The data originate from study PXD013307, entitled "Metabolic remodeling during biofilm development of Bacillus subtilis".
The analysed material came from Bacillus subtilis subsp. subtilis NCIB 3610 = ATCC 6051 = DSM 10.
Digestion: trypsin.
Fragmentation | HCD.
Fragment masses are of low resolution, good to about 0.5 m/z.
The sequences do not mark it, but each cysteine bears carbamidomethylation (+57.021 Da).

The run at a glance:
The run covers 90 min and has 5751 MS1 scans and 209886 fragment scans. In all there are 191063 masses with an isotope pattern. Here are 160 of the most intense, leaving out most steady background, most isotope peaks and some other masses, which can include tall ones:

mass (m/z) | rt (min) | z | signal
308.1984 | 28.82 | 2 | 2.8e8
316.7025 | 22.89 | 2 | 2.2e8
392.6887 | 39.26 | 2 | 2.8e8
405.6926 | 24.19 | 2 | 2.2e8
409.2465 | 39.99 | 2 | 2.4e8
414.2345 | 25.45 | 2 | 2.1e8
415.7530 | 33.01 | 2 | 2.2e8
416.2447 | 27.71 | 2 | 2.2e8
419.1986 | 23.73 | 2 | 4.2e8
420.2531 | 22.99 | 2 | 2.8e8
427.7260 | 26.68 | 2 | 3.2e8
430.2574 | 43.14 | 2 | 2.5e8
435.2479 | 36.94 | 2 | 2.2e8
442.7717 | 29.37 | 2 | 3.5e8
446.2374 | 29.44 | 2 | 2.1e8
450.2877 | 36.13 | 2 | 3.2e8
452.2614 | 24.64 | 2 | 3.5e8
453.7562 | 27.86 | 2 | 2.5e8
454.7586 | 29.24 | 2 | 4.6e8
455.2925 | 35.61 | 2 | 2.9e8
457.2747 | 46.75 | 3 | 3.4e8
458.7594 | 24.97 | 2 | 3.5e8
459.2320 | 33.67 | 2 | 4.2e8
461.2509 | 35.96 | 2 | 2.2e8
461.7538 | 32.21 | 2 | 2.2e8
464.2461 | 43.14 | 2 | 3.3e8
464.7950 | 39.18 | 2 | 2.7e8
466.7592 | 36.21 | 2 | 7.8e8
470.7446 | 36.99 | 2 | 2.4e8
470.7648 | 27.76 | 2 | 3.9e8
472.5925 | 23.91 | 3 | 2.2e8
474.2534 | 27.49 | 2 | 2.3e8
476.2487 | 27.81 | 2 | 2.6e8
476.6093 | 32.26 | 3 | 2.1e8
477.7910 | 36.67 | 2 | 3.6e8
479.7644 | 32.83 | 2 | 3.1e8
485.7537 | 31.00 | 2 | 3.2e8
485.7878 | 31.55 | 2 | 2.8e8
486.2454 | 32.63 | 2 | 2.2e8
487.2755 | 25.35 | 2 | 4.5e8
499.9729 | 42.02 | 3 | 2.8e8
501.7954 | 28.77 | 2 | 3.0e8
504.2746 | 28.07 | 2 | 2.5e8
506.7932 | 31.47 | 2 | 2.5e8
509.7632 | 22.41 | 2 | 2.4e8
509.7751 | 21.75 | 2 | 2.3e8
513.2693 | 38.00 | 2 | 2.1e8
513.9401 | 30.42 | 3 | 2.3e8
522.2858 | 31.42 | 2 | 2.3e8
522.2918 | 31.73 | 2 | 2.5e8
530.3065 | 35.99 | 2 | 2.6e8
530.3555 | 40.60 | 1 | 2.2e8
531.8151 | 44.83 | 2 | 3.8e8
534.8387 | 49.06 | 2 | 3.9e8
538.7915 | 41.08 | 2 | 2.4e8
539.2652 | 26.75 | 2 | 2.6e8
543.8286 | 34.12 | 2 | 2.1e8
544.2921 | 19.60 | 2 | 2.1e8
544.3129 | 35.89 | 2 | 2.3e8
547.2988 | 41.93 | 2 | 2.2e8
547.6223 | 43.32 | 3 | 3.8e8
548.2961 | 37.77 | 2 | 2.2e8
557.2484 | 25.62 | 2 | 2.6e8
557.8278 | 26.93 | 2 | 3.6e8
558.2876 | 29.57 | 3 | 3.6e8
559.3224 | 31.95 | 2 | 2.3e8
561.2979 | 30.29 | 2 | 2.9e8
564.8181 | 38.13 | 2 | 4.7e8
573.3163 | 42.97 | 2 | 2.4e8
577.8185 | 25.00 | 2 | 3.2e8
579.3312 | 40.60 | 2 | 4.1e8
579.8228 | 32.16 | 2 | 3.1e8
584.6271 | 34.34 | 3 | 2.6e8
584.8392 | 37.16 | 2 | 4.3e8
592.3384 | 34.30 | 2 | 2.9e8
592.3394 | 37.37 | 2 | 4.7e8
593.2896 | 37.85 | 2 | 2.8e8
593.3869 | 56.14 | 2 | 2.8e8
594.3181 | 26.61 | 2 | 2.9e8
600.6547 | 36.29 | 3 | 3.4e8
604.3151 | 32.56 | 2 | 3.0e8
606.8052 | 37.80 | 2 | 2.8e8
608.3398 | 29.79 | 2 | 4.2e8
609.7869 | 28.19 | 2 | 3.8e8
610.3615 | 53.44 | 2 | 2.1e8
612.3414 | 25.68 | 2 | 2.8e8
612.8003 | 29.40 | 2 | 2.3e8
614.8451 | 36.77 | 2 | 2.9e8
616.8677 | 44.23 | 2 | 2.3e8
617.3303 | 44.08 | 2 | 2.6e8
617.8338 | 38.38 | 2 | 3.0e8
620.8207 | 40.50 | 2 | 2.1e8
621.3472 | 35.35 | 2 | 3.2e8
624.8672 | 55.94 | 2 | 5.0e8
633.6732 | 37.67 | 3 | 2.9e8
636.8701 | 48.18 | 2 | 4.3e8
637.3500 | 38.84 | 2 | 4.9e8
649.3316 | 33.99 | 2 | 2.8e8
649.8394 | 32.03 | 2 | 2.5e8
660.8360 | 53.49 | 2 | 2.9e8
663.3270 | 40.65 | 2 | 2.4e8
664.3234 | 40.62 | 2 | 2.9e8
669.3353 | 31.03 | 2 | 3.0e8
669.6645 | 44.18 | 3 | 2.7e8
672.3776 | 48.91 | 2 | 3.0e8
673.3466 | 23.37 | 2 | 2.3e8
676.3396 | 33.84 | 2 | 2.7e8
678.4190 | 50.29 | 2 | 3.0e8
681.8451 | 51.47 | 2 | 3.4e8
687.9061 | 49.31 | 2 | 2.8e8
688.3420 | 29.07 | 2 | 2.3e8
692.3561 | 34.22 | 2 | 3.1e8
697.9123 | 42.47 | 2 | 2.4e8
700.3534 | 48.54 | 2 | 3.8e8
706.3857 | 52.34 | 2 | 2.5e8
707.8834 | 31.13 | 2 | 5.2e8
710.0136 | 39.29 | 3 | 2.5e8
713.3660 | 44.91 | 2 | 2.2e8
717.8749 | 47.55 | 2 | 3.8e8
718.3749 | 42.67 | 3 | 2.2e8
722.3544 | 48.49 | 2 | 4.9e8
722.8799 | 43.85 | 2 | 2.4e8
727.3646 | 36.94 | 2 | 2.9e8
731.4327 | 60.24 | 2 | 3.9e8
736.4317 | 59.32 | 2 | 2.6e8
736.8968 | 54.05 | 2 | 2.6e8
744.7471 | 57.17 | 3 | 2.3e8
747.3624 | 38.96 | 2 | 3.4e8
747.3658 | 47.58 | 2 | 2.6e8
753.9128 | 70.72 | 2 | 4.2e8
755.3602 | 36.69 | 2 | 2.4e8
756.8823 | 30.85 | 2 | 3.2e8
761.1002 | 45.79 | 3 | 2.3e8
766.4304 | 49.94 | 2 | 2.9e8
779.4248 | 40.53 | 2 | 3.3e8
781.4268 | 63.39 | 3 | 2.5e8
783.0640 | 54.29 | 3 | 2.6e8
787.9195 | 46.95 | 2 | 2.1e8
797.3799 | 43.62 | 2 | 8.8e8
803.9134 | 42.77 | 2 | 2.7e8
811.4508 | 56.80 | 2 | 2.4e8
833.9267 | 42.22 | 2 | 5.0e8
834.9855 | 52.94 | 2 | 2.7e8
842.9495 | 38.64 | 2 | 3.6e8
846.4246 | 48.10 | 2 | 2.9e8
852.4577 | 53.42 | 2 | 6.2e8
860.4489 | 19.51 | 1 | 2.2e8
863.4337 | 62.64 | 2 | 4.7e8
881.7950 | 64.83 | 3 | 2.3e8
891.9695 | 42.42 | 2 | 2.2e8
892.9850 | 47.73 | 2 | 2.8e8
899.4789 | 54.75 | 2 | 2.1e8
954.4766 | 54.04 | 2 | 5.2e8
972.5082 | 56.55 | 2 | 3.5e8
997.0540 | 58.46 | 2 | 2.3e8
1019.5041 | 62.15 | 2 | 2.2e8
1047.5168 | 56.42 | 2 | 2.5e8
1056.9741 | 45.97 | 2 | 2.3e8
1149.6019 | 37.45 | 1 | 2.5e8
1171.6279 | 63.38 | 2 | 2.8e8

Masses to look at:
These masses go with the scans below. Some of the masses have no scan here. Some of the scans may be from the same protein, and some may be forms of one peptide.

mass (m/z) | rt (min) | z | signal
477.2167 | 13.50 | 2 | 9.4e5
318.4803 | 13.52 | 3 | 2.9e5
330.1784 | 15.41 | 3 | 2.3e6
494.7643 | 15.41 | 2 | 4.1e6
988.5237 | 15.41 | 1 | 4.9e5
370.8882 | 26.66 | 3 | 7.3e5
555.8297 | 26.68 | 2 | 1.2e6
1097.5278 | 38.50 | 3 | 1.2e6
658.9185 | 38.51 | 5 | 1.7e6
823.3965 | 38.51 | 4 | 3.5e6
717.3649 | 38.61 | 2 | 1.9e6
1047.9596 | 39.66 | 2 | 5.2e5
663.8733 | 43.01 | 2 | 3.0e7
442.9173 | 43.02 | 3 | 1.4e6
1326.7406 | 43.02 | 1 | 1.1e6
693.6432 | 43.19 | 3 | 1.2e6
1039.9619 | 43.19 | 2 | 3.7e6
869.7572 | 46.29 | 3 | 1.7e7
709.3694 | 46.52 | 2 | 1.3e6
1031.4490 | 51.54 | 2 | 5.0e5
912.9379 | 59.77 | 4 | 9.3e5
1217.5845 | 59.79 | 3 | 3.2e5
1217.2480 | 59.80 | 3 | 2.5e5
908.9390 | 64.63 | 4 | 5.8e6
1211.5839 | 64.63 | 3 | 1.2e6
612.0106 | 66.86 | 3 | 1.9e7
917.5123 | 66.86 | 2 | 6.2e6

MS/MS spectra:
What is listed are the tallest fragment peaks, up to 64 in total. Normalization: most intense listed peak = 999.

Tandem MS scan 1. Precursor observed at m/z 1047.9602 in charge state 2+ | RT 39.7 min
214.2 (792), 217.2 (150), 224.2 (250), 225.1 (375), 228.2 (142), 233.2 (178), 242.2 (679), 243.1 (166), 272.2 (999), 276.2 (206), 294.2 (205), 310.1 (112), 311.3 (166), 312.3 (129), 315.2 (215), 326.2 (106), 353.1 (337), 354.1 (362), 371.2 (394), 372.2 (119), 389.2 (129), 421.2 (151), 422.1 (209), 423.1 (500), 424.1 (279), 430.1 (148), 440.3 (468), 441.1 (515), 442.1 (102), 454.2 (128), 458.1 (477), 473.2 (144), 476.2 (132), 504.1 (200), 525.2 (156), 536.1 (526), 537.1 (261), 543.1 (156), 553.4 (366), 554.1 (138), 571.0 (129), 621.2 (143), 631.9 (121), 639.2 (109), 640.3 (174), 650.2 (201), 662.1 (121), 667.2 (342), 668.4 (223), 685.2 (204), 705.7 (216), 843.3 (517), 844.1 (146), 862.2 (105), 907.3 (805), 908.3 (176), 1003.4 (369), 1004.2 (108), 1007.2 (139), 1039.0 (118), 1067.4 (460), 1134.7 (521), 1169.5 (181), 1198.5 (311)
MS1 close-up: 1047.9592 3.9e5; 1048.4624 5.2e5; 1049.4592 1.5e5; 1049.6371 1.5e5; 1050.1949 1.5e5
Call: QIESLNPDMCPCLTM[Oxidation]NR
Confidence in the match: very high
Other contenders: none in contention
Labelled peaks:
mz,ion
650.2,y5
907.3,y7
1067.4,y8
1198.5,y9
242.2,b2
371.2,b3
685.2,b6
272.2,y2-NH3
224.2,b2-H2O
225.1,b2-NH3
353.1,b3-H2O
354.1,b3-NH3
440.3,b4-H2O
441.1,b4-NH3
553.4,b5-H2O
214.2,a2
1039.0,prec-H2O++
372.2,b3 13C
442.1,b4-NH3 13C
908.3,y7 13C

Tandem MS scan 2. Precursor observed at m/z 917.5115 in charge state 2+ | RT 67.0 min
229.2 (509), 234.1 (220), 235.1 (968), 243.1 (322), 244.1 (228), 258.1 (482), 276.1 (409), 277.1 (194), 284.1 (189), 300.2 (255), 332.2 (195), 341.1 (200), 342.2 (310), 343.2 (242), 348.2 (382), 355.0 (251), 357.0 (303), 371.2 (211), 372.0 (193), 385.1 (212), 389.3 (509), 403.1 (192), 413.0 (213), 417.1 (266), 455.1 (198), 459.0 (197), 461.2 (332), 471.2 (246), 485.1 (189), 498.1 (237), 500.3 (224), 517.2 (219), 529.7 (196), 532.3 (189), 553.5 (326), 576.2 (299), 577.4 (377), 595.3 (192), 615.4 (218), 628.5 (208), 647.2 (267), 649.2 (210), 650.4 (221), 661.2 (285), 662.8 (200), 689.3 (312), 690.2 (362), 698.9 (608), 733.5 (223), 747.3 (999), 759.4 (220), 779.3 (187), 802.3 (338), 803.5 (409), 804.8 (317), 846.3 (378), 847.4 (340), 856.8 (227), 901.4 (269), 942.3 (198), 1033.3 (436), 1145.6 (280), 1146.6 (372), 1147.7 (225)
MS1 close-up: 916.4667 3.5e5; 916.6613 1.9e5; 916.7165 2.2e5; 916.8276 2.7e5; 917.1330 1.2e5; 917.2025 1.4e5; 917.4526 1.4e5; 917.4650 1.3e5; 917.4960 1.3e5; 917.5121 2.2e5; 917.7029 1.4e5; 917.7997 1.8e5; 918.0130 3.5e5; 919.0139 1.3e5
Call: IDLPHLLWSLEQIEK
Confidence in the match: very high
Other contenders: none in contention
Labelled peaks:
mz,ion
276.1,y2
389.3,y3
517.2,y4
759.4,y6
846.3,y7
1145.6,y9
747.3,y12++
803.5,y13++
229.2,b2
342.2,b3
576.2,b5
689.3,b6
802.3,b7
371.2,y3-H2O

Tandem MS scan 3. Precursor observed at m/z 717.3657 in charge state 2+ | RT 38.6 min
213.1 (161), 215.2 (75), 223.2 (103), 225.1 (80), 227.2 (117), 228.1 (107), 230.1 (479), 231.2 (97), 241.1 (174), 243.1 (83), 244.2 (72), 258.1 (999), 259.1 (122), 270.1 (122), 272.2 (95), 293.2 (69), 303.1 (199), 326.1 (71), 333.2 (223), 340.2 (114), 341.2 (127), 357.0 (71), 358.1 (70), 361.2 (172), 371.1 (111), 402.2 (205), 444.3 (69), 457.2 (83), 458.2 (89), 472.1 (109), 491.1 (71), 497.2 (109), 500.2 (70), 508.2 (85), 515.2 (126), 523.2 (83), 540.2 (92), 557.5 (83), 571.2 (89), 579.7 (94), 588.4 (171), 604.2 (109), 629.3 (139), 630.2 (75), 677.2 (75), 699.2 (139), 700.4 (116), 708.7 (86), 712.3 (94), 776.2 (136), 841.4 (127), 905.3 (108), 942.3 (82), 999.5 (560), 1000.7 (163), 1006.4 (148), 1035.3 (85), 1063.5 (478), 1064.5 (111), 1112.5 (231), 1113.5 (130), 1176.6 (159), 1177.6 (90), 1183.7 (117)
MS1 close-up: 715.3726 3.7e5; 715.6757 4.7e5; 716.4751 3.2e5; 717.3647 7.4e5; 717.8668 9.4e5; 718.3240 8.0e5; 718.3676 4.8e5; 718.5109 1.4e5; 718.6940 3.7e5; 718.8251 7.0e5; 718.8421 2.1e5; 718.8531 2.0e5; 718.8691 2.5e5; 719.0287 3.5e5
Call: WAIGTEM[Oxidation]NLVQR
Confidence in the match: very high
Other contenders: none in contention
Labelled peaks:
mz,ion
303.1,y2
402.2,y3
515.2,y4
629.3,y5
776.2,y6
905.3,y7
1006.4,y8
1063.5,y9
1176.6,y10
258.1,b2
371.1,b3
497.2,y4-H2O
444.3,y7-H2O++
230.1,a2
630.2,y5 13C
1064.5,y9 13C
1177.6,y10 13C

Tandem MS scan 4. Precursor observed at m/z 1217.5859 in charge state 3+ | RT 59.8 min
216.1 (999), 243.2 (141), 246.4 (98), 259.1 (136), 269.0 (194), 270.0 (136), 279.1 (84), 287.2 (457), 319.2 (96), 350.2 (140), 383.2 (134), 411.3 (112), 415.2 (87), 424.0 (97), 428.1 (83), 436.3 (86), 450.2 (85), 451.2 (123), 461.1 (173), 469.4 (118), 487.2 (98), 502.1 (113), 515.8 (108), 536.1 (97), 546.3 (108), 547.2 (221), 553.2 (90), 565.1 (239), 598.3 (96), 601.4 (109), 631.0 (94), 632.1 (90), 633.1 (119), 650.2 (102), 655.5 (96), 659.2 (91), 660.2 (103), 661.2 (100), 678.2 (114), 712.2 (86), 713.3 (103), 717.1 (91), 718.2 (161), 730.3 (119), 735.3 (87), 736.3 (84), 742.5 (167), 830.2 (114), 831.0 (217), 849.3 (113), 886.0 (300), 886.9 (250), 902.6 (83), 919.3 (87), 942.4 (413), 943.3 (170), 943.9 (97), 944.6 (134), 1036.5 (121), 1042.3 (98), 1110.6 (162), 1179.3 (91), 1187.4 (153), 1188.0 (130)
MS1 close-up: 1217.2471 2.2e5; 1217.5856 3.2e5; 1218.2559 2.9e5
Call: NTAYDLGIALEDMAVWDPM[Oxidation]KDELVAESGHTNVK via the M+2 peak
Confidence in the match: very high
Other contenders: none in contention
Labelled peaks:
mz,ion
461.1,y4
598.3,y5
655.5,y6
942.4,y9
886.0,y16++
943.9,y17++
1036.5,y18++
1187.4,y21++
216.1,b2
287.2,b3
450.2,b4
565.1,b5
678.2,b6
735.3,b7
919.3,b9
269.0,b3-H2O
547.2,b5-H2O
660.2,b6-H2O
259.1,a3
943.3,y9 13C

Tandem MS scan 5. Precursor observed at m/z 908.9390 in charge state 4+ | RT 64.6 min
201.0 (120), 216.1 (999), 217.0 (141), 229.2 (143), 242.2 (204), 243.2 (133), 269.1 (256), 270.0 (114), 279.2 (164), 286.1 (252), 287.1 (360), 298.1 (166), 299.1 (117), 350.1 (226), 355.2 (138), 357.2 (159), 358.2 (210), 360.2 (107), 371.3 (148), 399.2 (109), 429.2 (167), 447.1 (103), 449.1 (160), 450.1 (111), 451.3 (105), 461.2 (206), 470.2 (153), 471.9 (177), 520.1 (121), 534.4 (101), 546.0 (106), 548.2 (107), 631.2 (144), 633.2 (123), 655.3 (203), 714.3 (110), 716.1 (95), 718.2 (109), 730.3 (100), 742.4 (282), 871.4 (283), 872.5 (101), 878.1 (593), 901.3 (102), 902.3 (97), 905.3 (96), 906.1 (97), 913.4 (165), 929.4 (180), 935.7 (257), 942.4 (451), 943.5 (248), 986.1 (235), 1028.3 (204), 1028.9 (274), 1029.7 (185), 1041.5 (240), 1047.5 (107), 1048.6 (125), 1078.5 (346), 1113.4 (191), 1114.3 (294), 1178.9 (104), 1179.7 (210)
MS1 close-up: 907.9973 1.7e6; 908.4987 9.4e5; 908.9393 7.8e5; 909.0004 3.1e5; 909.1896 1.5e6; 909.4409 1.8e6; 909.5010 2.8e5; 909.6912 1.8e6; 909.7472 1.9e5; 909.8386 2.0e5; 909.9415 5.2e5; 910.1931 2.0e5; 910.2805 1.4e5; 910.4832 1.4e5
Call: NTAYDLGIALEDMAVWDPMKDELVAESGHTNVK
Confidence in the match: very high
Other contenders: none in contention
Labelled peaks:
mz,ion
360.2,y3
461.2,y4
655.3,y6
742.4,y7
871.4,y8
942.4,y9
471.9,y9++
1041.5,y10
878.1,y16++
935.7,y17++
1028.9,y18++
1078.5,y19++
1178.9,y21++
216.1,b2
287.1,b3
548.2,b5-NH3
718.2,b7-NH3
872.5,y8 13C
943.5,y9 13C

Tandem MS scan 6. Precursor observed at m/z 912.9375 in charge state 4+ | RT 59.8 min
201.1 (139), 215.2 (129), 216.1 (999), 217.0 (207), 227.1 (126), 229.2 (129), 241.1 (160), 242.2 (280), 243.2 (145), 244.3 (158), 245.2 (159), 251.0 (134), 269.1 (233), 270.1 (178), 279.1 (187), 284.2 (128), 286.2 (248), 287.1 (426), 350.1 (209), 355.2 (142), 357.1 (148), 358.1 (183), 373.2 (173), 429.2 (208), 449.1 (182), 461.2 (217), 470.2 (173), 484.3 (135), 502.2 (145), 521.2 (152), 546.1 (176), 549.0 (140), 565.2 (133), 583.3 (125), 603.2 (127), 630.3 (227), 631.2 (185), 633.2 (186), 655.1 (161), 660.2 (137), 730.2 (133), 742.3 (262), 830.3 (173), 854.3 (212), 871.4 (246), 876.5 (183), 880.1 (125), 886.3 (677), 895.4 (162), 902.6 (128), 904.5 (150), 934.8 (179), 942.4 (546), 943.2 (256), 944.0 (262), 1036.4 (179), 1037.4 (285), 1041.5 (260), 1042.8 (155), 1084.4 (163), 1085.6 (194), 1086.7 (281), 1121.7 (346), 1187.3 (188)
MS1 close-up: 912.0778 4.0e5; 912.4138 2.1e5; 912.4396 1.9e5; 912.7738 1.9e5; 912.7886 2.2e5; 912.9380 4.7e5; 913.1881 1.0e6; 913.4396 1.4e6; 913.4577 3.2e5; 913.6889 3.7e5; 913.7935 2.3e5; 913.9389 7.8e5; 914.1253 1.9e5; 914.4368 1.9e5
Against scan 5, this peptide measures about 15.99 Da heavier. Recurring here: scan 5's b2, b3, y4, y7, y8, y9 and y10. Moved by the same mass, divided by the ion's charge: scan 5's y16++ to 886.3, y18++ to 1036.4, y21++ to 1187.3.
Call: NTAYDLGIALEDMAVWDPM[Oxidation]KDELVAESGHTNVK
Confidence in the match: very high
Other contenders: none in contention
Labelled peaks:
mz,ion
461.2,y4
742.3,y7
871.4,y8
942.4,y9
1041.5,y10
886.3,y16++
1036.4,y18++
1121.7,y20++
1187.3,y21++
216.1,b2
287.1,b3
565.2,b5
229.2,y2-NH3
854.3,y8-NH3
269.1,b3-H2O
830.3,b8-H2O or y22+++
943.2,y9 13C

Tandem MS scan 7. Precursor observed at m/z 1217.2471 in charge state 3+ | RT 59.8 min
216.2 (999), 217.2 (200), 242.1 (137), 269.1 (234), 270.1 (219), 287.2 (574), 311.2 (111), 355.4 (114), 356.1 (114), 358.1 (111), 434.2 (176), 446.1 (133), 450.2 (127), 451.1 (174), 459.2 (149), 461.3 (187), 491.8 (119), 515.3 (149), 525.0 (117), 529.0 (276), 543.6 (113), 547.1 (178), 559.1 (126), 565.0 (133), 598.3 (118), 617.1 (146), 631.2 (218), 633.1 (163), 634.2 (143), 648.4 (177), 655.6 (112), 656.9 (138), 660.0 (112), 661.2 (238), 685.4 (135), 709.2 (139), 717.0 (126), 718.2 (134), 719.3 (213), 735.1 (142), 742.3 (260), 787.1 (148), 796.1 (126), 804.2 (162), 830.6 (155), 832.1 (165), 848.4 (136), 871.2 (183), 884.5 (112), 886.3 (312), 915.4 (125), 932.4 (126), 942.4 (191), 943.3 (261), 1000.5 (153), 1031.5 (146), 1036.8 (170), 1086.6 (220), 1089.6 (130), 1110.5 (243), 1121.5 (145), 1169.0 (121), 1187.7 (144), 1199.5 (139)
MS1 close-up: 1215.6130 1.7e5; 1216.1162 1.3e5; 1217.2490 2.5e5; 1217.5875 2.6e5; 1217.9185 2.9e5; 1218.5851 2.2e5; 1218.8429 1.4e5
Call: NTAYDLGIALEDMAVWDPM[Oxidation]KDELVAESGHTNVK via the M+1 peak
Confidence in the match: high
Other contenders: none in contention
Labelled peaks:
mz,ion
461.3,y4
598.3,y5
742.3,y7
942.4,y9
886.3,y16++
943.3,y17++
1036.8,y18++
216.2,b2
287.2,b3
450.2,b4
848.4,b8
269.1,b3-H2O

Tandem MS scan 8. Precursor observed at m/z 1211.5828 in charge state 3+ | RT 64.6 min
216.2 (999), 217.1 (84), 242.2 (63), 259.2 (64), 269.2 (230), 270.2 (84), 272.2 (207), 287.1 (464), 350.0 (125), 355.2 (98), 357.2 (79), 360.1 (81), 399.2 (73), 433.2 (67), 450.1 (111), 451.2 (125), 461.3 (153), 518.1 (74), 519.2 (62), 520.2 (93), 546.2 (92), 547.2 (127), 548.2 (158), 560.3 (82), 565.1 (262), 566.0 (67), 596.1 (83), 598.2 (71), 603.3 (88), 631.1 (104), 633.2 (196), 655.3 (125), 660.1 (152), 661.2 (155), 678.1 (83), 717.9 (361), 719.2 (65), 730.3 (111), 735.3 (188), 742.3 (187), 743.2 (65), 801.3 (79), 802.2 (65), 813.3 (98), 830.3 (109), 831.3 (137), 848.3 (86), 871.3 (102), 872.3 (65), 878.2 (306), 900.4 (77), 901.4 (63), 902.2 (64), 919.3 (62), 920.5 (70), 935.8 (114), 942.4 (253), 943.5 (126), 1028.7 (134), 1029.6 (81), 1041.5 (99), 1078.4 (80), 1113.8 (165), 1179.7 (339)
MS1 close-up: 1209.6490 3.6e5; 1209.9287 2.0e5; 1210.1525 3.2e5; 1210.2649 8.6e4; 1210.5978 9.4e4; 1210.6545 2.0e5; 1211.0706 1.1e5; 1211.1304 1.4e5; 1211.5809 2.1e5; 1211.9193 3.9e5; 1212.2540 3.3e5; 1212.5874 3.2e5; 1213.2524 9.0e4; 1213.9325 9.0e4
Same neutral mass as scan 5, in a different charge state and at about the same time. The peaks in common include scan 5's y7, y8, y9, y10, y16++, y17++, y18++ and y19++.
Call: NTAYDLGIALEDMAVWDPMKDELVAESGHTNVK
Confidence in the match: very high
Other contenders: none in contention
Labelled peaks:
mz,ion
360.1,y3
461.3,y4
598.2,y5
655.3,y6
742.3,y7
871.3,y8
942.4,y9
1041.5,y10
878.2,y16++
935.8,y17++
1028.7,y18++
1078.4,y19++
719.2,y19+++
1113.8,y20++
216.2,b2
287.1,b3
450.1,b4
565.1,b5
678.1,b6
735.3,b7
848.3,b8
919.3,b9
433.2,b4-NH3
547.2,b5-H2O
548.2,b5-NH3
661.2,b6-NH3
830.3,b8-H2O
831.3,b8-NH3
259.2,a3
566.0,b5 13C
743.2,y7 13C
872.3,y8 13C
943.5,y9 13C

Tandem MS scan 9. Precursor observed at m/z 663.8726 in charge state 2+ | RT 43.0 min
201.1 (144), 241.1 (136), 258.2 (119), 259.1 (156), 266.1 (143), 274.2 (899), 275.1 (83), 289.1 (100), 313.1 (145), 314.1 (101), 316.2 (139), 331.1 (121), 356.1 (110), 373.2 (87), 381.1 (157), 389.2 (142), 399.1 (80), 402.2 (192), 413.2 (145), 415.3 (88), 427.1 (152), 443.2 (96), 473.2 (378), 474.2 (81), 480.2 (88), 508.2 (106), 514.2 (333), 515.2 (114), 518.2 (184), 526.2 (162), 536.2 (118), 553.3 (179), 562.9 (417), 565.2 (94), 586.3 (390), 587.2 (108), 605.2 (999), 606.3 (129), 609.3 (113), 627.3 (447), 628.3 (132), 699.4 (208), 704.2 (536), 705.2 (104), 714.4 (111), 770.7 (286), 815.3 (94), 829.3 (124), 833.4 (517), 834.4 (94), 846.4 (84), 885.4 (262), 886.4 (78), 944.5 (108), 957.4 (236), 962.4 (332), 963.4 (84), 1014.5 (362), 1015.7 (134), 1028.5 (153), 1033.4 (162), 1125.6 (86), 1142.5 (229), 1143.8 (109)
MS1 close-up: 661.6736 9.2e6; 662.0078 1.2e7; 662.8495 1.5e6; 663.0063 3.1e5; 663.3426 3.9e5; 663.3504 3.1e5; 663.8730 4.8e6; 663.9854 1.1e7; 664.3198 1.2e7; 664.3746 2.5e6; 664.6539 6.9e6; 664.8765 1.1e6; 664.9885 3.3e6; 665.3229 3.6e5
Call: AIQEDALLALNR
Confidence in the match: very high
Other contenders: none in contention
Labelled peaks:
mz,ion
289.1,y2
402.2,y3
473.2,y4
586.3,y5
699.4,y6
885.4,y8
443.2,y8++
1014.5,y9
1142.5,y10
313.1,b3
1125.6,y10-NH3
562.9,y10-H2O++
474.2,y4 13C
587.2,y5 13C
886.4,y8 13C
1015.7,y9 13C

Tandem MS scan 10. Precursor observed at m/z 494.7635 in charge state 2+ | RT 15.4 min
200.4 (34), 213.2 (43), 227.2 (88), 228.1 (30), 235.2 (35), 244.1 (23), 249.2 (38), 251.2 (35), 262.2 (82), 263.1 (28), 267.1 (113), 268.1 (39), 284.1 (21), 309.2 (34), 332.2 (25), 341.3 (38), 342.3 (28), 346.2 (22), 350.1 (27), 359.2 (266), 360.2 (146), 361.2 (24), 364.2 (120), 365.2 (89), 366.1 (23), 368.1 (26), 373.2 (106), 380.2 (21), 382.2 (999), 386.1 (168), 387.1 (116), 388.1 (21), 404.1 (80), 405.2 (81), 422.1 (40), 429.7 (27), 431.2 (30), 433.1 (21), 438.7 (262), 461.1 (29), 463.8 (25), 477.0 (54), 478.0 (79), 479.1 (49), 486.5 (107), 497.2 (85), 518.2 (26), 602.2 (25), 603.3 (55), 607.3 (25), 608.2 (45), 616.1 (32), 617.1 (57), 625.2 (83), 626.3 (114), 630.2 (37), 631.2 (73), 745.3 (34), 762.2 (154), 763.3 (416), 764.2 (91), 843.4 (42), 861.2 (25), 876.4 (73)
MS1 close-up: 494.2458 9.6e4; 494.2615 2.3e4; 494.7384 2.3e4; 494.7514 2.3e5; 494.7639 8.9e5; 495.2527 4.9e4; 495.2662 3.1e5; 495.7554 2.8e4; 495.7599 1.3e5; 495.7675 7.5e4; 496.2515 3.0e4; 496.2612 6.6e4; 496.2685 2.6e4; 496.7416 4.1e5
Call: IIHEHPDK
Confidence in the match: very high
Other contenders: none in contention
Labelled peaks:
mz,ion
262.2,y2
359.2,y3
625.2,y5
762.2,y6
382.2,y6++
438.7,y7++
227.2,b2
364.2,b3
630.2,b5
244.1,y2-H2O
341.3,y3-H2O
607.3,y5-H2O
745.3,y6-NH3
346.2,b3-H2O

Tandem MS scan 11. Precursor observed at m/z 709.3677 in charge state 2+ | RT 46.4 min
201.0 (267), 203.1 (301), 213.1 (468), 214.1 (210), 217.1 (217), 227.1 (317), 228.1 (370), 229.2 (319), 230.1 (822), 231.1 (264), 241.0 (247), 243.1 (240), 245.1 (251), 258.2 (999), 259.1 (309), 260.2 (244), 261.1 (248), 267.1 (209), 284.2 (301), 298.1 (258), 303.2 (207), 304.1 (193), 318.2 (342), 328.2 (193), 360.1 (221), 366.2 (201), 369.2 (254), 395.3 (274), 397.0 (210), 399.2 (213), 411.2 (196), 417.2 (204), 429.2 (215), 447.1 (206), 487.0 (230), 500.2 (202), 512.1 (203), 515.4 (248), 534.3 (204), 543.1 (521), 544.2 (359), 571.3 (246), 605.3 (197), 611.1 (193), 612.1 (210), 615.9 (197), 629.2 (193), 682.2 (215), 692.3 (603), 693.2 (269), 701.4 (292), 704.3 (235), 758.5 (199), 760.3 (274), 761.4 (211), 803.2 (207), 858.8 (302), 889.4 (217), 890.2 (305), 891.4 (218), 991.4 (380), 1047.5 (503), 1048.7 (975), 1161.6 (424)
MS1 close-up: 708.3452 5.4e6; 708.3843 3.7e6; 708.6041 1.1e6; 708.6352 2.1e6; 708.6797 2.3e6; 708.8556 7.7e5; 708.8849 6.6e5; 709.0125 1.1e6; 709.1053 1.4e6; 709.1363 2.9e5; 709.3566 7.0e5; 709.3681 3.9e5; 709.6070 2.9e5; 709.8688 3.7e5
Against scan 3, this peptide measures about 16.00 Da lighter. Recurring here: scan 3's b2, y2, y4 and y5. Shifted by that mass: that scan's y6 to 760.3, y7 to 889.4, y9 to 1047.5.
Call: WAIGTEMNLVQR
Confidence in the match: very high
Other contenders: none in contention
Labelled peaks:
mz,ion
303.2,y2
515.4,y4
629.2,y5
760.3,y6
889.4,y7
1047.5,y9
258.2,b2
230.1,a2

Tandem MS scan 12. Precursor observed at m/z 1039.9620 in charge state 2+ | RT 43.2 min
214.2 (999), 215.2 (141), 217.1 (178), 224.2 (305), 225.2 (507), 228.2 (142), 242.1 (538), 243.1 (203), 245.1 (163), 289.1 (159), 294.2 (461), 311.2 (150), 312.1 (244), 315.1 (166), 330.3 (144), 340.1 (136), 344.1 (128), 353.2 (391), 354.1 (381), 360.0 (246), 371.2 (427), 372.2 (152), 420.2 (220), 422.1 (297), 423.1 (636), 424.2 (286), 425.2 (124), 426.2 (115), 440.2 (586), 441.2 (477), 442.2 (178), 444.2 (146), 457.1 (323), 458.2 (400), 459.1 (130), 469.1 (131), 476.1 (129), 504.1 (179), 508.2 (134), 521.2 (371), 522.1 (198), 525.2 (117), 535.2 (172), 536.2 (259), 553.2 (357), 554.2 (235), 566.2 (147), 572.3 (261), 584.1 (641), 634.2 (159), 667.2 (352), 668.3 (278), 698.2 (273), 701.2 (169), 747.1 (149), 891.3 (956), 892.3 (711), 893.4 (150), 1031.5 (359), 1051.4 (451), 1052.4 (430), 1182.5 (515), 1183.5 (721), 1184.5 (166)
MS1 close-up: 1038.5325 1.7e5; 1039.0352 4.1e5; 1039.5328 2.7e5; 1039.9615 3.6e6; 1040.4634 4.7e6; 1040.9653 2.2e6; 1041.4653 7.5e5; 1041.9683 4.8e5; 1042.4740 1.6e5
Against scan 1, the neutral mass is about 16.00 Da lighter. Recurring here: that scan's b2 and b3. Shifted by that mass: that scan's y5 to 634.2, y7 to 891.3, y8 to 1051.4, y9 to 1182.5.
Call: QIESLNPDMCPCLTMNR
Confidence in the match: very high
Other contenders: none in contention
Labelled peaks:
mz,ion
289.1,y2
420.2,y3
521.2,y4
634.2,y5
891.3,y7
1051.4,y8
1182.5,y9
242.1,b2
371.2,b3
458.2,b4
504.1,y4-NH3
224.2,b2-H2O
225.2,b2-NH3
353.2,b3-H2O
440.2,b4-H2O
553.2,b5-H2O
667.2,b6-H2O
214.2,a2
372.2,b3 13C
459.1,b4 13C

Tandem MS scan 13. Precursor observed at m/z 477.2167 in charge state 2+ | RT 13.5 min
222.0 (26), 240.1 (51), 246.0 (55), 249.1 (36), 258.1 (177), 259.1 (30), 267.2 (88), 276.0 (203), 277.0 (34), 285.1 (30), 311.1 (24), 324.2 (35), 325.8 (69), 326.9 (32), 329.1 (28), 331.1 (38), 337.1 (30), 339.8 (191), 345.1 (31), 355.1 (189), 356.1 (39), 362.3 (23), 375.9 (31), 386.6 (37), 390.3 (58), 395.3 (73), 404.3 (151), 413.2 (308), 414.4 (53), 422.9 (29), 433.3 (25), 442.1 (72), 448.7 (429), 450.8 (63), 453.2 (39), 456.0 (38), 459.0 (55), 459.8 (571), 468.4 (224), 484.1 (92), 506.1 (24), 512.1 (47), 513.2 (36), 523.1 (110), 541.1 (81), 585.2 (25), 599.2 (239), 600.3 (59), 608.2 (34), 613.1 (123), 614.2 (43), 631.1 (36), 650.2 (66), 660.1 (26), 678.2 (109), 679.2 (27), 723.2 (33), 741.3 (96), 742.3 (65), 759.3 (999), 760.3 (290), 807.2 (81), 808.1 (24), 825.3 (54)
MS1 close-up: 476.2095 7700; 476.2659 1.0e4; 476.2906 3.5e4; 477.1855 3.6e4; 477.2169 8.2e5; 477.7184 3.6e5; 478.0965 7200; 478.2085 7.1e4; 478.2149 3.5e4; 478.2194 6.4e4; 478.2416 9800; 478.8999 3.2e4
Call: GHCSVHEK
Confidence in the match: very high
Other contenders: none in contention
Labelled peaks:
mz,ion
276.0,y2
413.2,y3
512.1,y4
599.2,y5
759.3,y6
448.7,y7++
355.1,b3
442.1,b4
541.1,b5
678.2,b6
339.8,b6++
807.2,b7
404.3,b7++
258.1,y2-H2O
741.3,y6-H2O
337.1,b3-H2O
523.1,b5-H2O
660.1,b6-H2O
468.4,prec-H2O++
356.1,b3 13C
414.4,y3 13C
600.3,y5 13C
679.2,b6 13C
760.3,y6 13C
808.1,b7 13C

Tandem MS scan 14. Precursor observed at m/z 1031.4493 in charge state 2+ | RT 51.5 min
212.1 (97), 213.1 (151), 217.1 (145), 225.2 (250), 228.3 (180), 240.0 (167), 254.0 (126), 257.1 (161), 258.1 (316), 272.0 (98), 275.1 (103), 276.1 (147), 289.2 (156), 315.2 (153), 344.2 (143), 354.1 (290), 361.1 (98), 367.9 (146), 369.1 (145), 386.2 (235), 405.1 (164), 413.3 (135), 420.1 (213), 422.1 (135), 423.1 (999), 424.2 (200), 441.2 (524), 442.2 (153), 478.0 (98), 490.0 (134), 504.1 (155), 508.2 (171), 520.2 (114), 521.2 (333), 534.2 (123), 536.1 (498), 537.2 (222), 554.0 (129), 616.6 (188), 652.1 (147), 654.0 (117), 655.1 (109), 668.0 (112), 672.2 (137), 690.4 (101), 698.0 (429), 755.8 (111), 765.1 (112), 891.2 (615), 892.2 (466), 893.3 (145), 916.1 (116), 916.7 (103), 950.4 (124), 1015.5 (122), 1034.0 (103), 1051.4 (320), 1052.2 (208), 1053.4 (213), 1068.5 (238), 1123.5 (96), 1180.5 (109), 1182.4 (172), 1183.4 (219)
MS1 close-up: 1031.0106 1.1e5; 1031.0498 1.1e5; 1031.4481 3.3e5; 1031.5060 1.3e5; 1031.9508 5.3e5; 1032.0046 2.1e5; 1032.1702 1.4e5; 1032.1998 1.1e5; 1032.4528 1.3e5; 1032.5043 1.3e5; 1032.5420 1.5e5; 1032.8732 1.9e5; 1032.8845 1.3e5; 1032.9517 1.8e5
Relative to scan 12, the neutral mass is about 17.03 Da lighter. The peaks in common include that scan's y2, y3, y4, y7, y8 and y9. Shifted by that mass: that scan's b2 to 225.2, b3 to 354.1, b4 to 441.2.
Call: [Gln->pyro-Glu]-QIESLNPDMCPCLTMNR
Confidence in the match: very high
Other contenders: none in contention
Labelled peaks:
mz,ion
289.2,y2
420.1,y3
521.2,y4
891.2,y7
1051.4,y8
1182.4,y9
698.0,y11++
225.2,b2
354.1,b3
441.2,b4
272.0,y2-NH3
423.1,b4-H2O
536.1,b5-H2O
424.2,b4-H2O 13C
442.2,b4 13C
1052.2,y8 13C

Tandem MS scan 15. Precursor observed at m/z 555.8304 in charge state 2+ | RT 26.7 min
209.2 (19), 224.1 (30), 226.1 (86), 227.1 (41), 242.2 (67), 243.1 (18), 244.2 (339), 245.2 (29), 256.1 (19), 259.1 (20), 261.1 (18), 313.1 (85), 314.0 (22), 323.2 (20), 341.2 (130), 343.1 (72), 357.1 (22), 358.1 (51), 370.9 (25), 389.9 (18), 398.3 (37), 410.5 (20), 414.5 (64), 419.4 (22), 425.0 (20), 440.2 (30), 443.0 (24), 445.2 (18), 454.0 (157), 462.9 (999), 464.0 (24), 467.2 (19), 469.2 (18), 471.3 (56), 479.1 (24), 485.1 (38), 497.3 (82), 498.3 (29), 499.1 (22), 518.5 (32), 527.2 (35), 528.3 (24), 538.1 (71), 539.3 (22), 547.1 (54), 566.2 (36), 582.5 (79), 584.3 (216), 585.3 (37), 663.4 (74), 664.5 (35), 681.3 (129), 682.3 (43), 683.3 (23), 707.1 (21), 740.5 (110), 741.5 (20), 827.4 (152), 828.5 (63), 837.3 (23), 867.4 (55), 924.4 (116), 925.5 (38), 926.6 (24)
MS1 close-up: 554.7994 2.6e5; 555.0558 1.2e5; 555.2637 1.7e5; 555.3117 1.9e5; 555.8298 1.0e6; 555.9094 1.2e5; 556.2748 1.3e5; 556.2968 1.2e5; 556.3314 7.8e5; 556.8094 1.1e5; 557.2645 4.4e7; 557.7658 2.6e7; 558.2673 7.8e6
Call: GEPSGVIKVPK
Confidence in the match: very high
Other contenders: none in contention
Labelled peaks:
mz,ion
244.2,y2
471.3,y4
584.3,y5
740.5,y7
827.4,y8
924.4,y9
462.9,y9++
527.2,b6
867.4,b9
226.1,y2-H2O
454.0,y9-H2O++ or y4-NH3
585.3,y5 13C
741.5,y7 13C
828.5,y8 13C
925.5,y9 13C

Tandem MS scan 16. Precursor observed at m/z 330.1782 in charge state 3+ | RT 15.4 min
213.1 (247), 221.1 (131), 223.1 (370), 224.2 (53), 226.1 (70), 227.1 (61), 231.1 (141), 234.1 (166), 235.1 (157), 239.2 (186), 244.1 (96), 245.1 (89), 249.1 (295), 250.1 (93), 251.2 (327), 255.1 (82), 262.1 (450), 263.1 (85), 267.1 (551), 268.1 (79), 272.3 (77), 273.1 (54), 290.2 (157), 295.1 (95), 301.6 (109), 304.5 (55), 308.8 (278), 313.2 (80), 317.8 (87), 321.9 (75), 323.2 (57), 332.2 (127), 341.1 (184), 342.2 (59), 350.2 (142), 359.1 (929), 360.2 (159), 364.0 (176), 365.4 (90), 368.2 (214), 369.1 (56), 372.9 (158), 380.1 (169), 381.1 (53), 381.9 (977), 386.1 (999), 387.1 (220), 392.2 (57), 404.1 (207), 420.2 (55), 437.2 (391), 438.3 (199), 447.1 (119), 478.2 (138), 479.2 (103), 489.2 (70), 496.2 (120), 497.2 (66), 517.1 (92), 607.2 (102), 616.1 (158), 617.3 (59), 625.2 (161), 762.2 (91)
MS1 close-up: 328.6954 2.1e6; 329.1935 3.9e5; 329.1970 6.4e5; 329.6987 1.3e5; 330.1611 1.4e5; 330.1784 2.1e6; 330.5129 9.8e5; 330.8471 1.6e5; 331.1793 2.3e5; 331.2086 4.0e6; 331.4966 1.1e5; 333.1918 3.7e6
The same neutral mass as scan 10, at another charge and at about the same time. Shared peaks include that scan's y2, y3, y5, y6 and y6++.
Call: IIHEHPDK
Confidence in the match: very high
Other contenders: none in contention
Labelled peaks:
mz,ion
262.1,y2
359.1,y3
496.2,y4
625.2,y5
313.2,y5++
762.2,y6
381.9,y6++
341.1,y3-H2O
364.0,b3 or b6++
360.2,y3 13C

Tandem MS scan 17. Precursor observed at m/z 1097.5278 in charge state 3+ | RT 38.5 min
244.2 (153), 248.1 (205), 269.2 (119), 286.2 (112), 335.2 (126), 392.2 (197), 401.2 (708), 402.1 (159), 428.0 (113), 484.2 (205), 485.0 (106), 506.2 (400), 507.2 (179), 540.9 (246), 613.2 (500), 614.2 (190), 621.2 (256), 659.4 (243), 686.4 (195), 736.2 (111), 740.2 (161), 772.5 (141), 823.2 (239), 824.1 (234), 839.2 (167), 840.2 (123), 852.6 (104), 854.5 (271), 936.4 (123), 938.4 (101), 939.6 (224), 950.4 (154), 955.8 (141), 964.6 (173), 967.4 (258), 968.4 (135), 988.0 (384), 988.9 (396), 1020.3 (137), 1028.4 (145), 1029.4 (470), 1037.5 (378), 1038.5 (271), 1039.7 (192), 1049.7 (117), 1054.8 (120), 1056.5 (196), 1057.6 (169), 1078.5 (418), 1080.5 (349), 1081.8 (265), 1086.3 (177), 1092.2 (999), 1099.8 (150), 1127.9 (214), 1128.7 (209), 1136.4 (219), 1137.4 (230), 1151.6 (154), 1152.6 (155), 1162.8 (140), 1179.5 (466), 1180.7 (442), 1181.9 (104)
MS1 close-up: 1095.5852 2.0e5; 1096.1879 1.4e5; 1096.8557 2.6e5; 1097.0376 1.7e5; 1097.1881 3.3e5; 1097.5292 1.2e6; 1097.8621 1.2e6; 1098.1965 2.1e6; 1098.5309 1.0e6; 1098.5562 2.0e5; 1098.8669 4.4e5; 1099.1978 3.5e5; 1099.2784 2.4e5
Call: ERDPDIQIIVHPECSHEVVTLSDDNGSTK
Confidence in the match: very high
Other contenders: none in contention
Labelled peaks:
mz,ion
248.1,y2
335.2,y3
392.2,y4
506.2,y5
621.2,y6
736.2,y7
823.2,y8
936.4,y9
1037.5,y10
1136.4,y11
939.6,y17++
988.0,y18++
1056.5,y19++
1162.8,y21++
1054.8,y28+++
286.2,b2
401.2,b3
613.2,b5
854.5,b7
967.4,b8
484.2,b8++
1080.5,b9
540.9,b9++
1179.5,b10
1028.4,b17++
950.4,b8-NH3
1151.6,a10
402.1,b3 13C
507.2,y5 13C
614.2,b5 13C
968.4,b8 13C
1038.5,y10 13C

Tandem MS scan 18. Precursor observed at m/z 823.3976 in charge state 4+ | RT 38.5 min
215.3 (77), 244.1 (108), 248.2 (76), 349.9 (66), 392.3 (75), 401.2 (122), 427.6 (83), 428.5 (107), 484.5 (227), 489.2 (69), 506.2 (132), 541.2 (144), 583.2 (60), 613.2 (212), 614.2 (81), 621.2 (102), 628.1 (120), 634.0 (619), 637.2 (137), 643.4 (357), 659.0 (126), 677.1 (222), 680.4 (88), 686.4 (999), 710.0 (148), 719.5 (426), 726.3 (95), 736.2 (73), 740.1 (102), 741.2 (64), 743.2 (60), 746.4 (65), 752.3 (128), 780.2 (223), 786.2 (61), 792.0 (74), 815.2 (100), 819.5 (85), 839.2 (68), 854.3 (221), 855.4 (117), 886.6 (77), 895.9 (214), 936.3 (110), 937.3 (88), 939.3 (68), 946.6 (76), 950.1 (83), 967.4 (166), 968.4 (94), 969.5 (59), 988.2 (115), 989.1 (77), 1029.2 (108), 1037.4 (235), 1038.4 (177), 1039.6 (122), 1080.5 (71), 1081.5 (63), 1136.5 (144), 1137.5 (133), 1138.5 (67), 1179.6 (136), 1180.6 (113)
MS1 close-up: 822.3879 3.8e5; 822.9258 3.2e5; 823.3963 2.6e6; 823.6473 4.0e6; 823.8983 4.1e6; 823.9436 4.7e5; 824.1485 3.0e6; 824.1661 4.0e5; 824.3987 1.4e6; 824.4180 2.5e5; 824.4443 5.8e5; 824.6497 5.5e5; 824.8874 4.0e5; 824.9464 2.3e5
The same neutral mass as scan 17, in a different charge state and at about the same time. Shared peaks include scan 17's y4, y5, y6, y7, y9, y10, y11 and y18++.
Call: ERDPDIQIIVHPECSHEVVTLSDDNGSTK
Confidence in the match: very high
Other contenders: none in contention
Labelled peaks:
mz,ion
248.2,y2
392.3,y4
506.2,y5
621.2,y6
736.2,y7
936.3,y9
1037.4,y10
1136.5,y11
988.2,y18++
401.2,b3
613.2,b5
726.3,b6
854.3,b7
427.6,b7++
1080.5,b9
1179.6,b10
643.4,b16+++
686.4,b17+++
719.5,b18+++
752.3,b19+++
489.2,y5-NH3
659.0,b11++ or y18+++
967.4,b8 or b25+++
614.2,b5 13C
855.4,b7 13C
1038.4,y10 13C
1180.6,b10 13C

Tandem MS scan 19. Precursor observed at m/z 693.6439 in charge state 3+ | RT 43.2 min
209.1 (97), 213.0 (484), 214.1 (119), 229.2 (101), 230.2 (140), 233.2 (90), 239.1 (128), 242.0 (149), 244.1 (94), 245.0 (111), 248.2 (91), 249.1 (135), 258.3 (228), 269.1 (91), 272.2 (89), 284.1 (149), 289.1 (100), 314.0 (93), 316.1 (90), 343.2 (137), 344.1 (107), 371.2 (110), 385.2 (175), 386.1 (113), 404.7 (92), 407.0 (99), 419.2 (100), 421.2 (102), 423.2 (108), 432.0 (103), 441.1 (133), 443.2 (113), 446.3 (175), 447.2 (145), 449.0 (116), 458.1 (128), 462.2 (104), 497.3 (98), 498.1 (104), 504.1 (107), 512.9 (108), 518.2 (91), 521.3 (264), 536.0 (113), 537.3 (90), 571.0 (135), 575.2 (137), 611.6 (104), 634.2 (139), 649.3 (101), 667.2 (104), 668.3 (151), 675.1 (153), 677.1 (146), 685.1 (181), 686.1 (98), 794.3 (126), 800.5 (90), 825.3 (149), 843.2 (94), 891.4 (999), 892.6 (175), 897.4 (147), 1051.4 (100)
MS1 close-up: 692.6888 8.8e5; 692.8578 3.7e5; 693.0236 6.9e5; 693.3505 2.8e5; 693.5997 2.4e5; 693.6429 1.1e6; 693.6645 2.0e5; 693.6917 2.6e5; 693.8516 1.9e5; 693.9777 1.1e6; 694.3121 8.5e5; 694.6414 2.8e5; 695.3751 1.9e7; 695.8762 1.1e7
Same neutral mass as scan 12, at another charge and at about the same time. Shared peaks include that scan's b2, b3, b4, y2, y4, y5, y7 and y8.
Call: QIESLNPDMCPCLTMNR
Confidence in the match: very high
Other contenders: none in contention
Labelled peaks:
mz,ion
289.1,y2
521.3,y4
634.2,y5
794.3,y6
891.4,y7
446.3,y7++
1051.4,y8
649.3,y10++
242.0,b2
371.2,b3
458.1,b4
897.4,b8
504.1,y4-NH3
441.1,b4-NH3
667.2,b6-H2O
343.2,a3 or b6++
892.6,y7 13C

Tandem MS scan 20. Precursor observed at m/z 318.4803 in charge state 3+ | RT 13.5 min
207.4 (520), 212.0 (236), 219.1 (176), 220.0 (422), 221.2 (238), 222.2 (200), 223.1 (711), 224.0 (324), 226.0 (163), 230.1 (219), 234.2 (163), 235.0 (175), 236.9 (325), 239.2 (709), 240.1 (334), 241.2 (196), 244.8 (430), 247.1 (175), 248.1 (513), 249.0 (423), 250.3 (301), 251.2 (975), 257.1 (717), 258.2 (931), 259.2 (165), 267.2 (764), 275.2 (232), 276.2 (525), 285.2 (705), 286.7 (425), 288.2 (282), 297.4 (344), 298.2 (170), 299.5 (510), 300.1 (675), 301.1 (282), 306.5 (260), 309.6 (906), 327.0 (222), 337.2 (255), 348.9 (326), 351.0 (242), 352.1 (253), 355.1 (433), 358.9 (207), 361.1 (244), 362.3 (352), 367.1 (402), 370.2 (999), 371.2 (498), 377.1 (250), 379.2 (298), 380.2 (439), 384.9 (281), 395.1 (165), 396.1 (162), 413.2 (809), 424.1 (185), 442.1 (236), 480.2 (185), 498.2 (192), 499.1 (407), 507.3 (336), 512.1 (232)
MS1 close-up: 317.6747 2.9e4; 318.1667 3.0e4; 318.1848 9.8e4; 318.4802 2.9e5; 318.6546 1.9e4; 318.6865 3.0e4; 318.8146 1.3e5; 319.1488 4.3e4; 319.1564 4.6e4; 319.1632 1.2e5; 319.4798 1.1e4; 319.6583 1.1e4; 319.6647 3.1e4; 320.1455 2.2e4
The same neutral mass as scan 13, in a different charge state and at about the same time. The peaks in common include scan 13's b3, b4, y2 and y3.
Call: GHCSVHEK
Confidence in the match: very high
Other contenders: none in contention
Labelled peaks:
mz,ion
276.2,y2
413.2,y3
380.2,y6++
355.1,b3
442.1,b4

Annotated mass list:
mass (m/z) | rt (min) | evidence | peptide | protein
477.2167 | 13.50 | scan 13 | GHCSVHEK | nadA
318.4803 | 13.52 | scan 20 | GHCSVHEK | nadA
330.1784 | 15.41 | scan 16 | IIHEHPDK | nadA
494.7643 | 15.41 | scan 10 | IIHEHPDK | nadA
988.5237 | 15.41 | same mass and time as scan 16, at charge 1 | IIHEHPDK | nadA
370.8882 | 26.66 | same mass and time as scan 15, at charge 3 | GEPSGVIKVPK | nadA
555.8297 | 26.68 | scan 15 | GEPSGVIKVPK | nadA
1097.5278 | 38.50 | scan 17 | ERDPDIQIIVHPECSHEVVTLSDDNGSTK | nadA
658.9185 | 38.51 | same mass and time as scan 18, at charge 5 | ERDPDIQIIVHPECSHEVVTLSDDNGSTK | nadA
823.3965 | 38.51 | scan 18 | ERDPDIQIIVHPECSHEVVTLSDDNGSTK | nadA
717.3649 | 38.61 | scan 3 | WAIGTEM[Oxidation]NLVQR | nadA
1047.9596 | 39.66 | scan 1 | QIESLNPDMCPCLTM[Oxidation]NR | nadA
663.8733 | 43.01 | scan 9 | AIQEDALLALNR | nadA
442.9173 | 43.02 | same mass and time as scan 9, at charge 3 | AIQEDALLALNR | nadA
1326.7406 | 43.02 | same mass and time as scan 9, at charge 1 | AIQEDALLALNR | nadA
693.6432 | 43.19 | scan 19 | QIESLNPDMCPCLTMNR | nadA
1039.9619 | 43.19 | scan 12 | QIESLNPDMCPCLTMNR | nadA
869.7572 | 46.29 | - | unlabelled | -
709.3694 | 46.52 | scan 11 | WAIGTEMNLVQR | nadA
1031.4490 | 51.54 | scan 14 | [Gln->pyro-Glu]-QIESLNPDMCPCLTMNR | nadA
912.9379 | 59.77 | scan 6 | NTAYDLGIALEDMAVWDPM[Oxidation]KDELVAESGHTNVK | nadA
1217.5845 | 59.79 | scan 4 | NTAYDLGIALEDMAVWDPM[Oxidation]KDELVAESGHTNVK via the M+2 peak | nadA
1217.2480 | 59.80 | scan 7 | NTAYDLGIALEDMAVWDPM[Oxidation]KDELVAESGHTNVK via the M+1 peak | nadA
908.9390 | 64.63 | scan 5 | NTAYDLGIALEDMAVWDPMKDELVAESGHTNVK | nadA
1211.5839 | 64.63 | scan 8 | NTAYDLGIALEDMAVWDPMKDELVAESGHTNVK | nadA
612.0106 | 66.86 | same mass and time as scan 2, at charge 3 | IDLPHLLWSLEQIEK | nadA
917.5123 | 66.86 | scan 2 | IDLPHLLWSLEQIEK | nadA

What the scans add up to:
- Scans 1, 2, 3, 4, 5, 6, 7, 8, 9, 10, 11, 12, 13, 14, 15, 16, 17, 18, 19 and 20: 9 peptides of Quinolinate synthase (nadA, Q9KWZ1). These scans cover residues 190-222, 228-235, 246-274 and 289-363 of its 368 residues.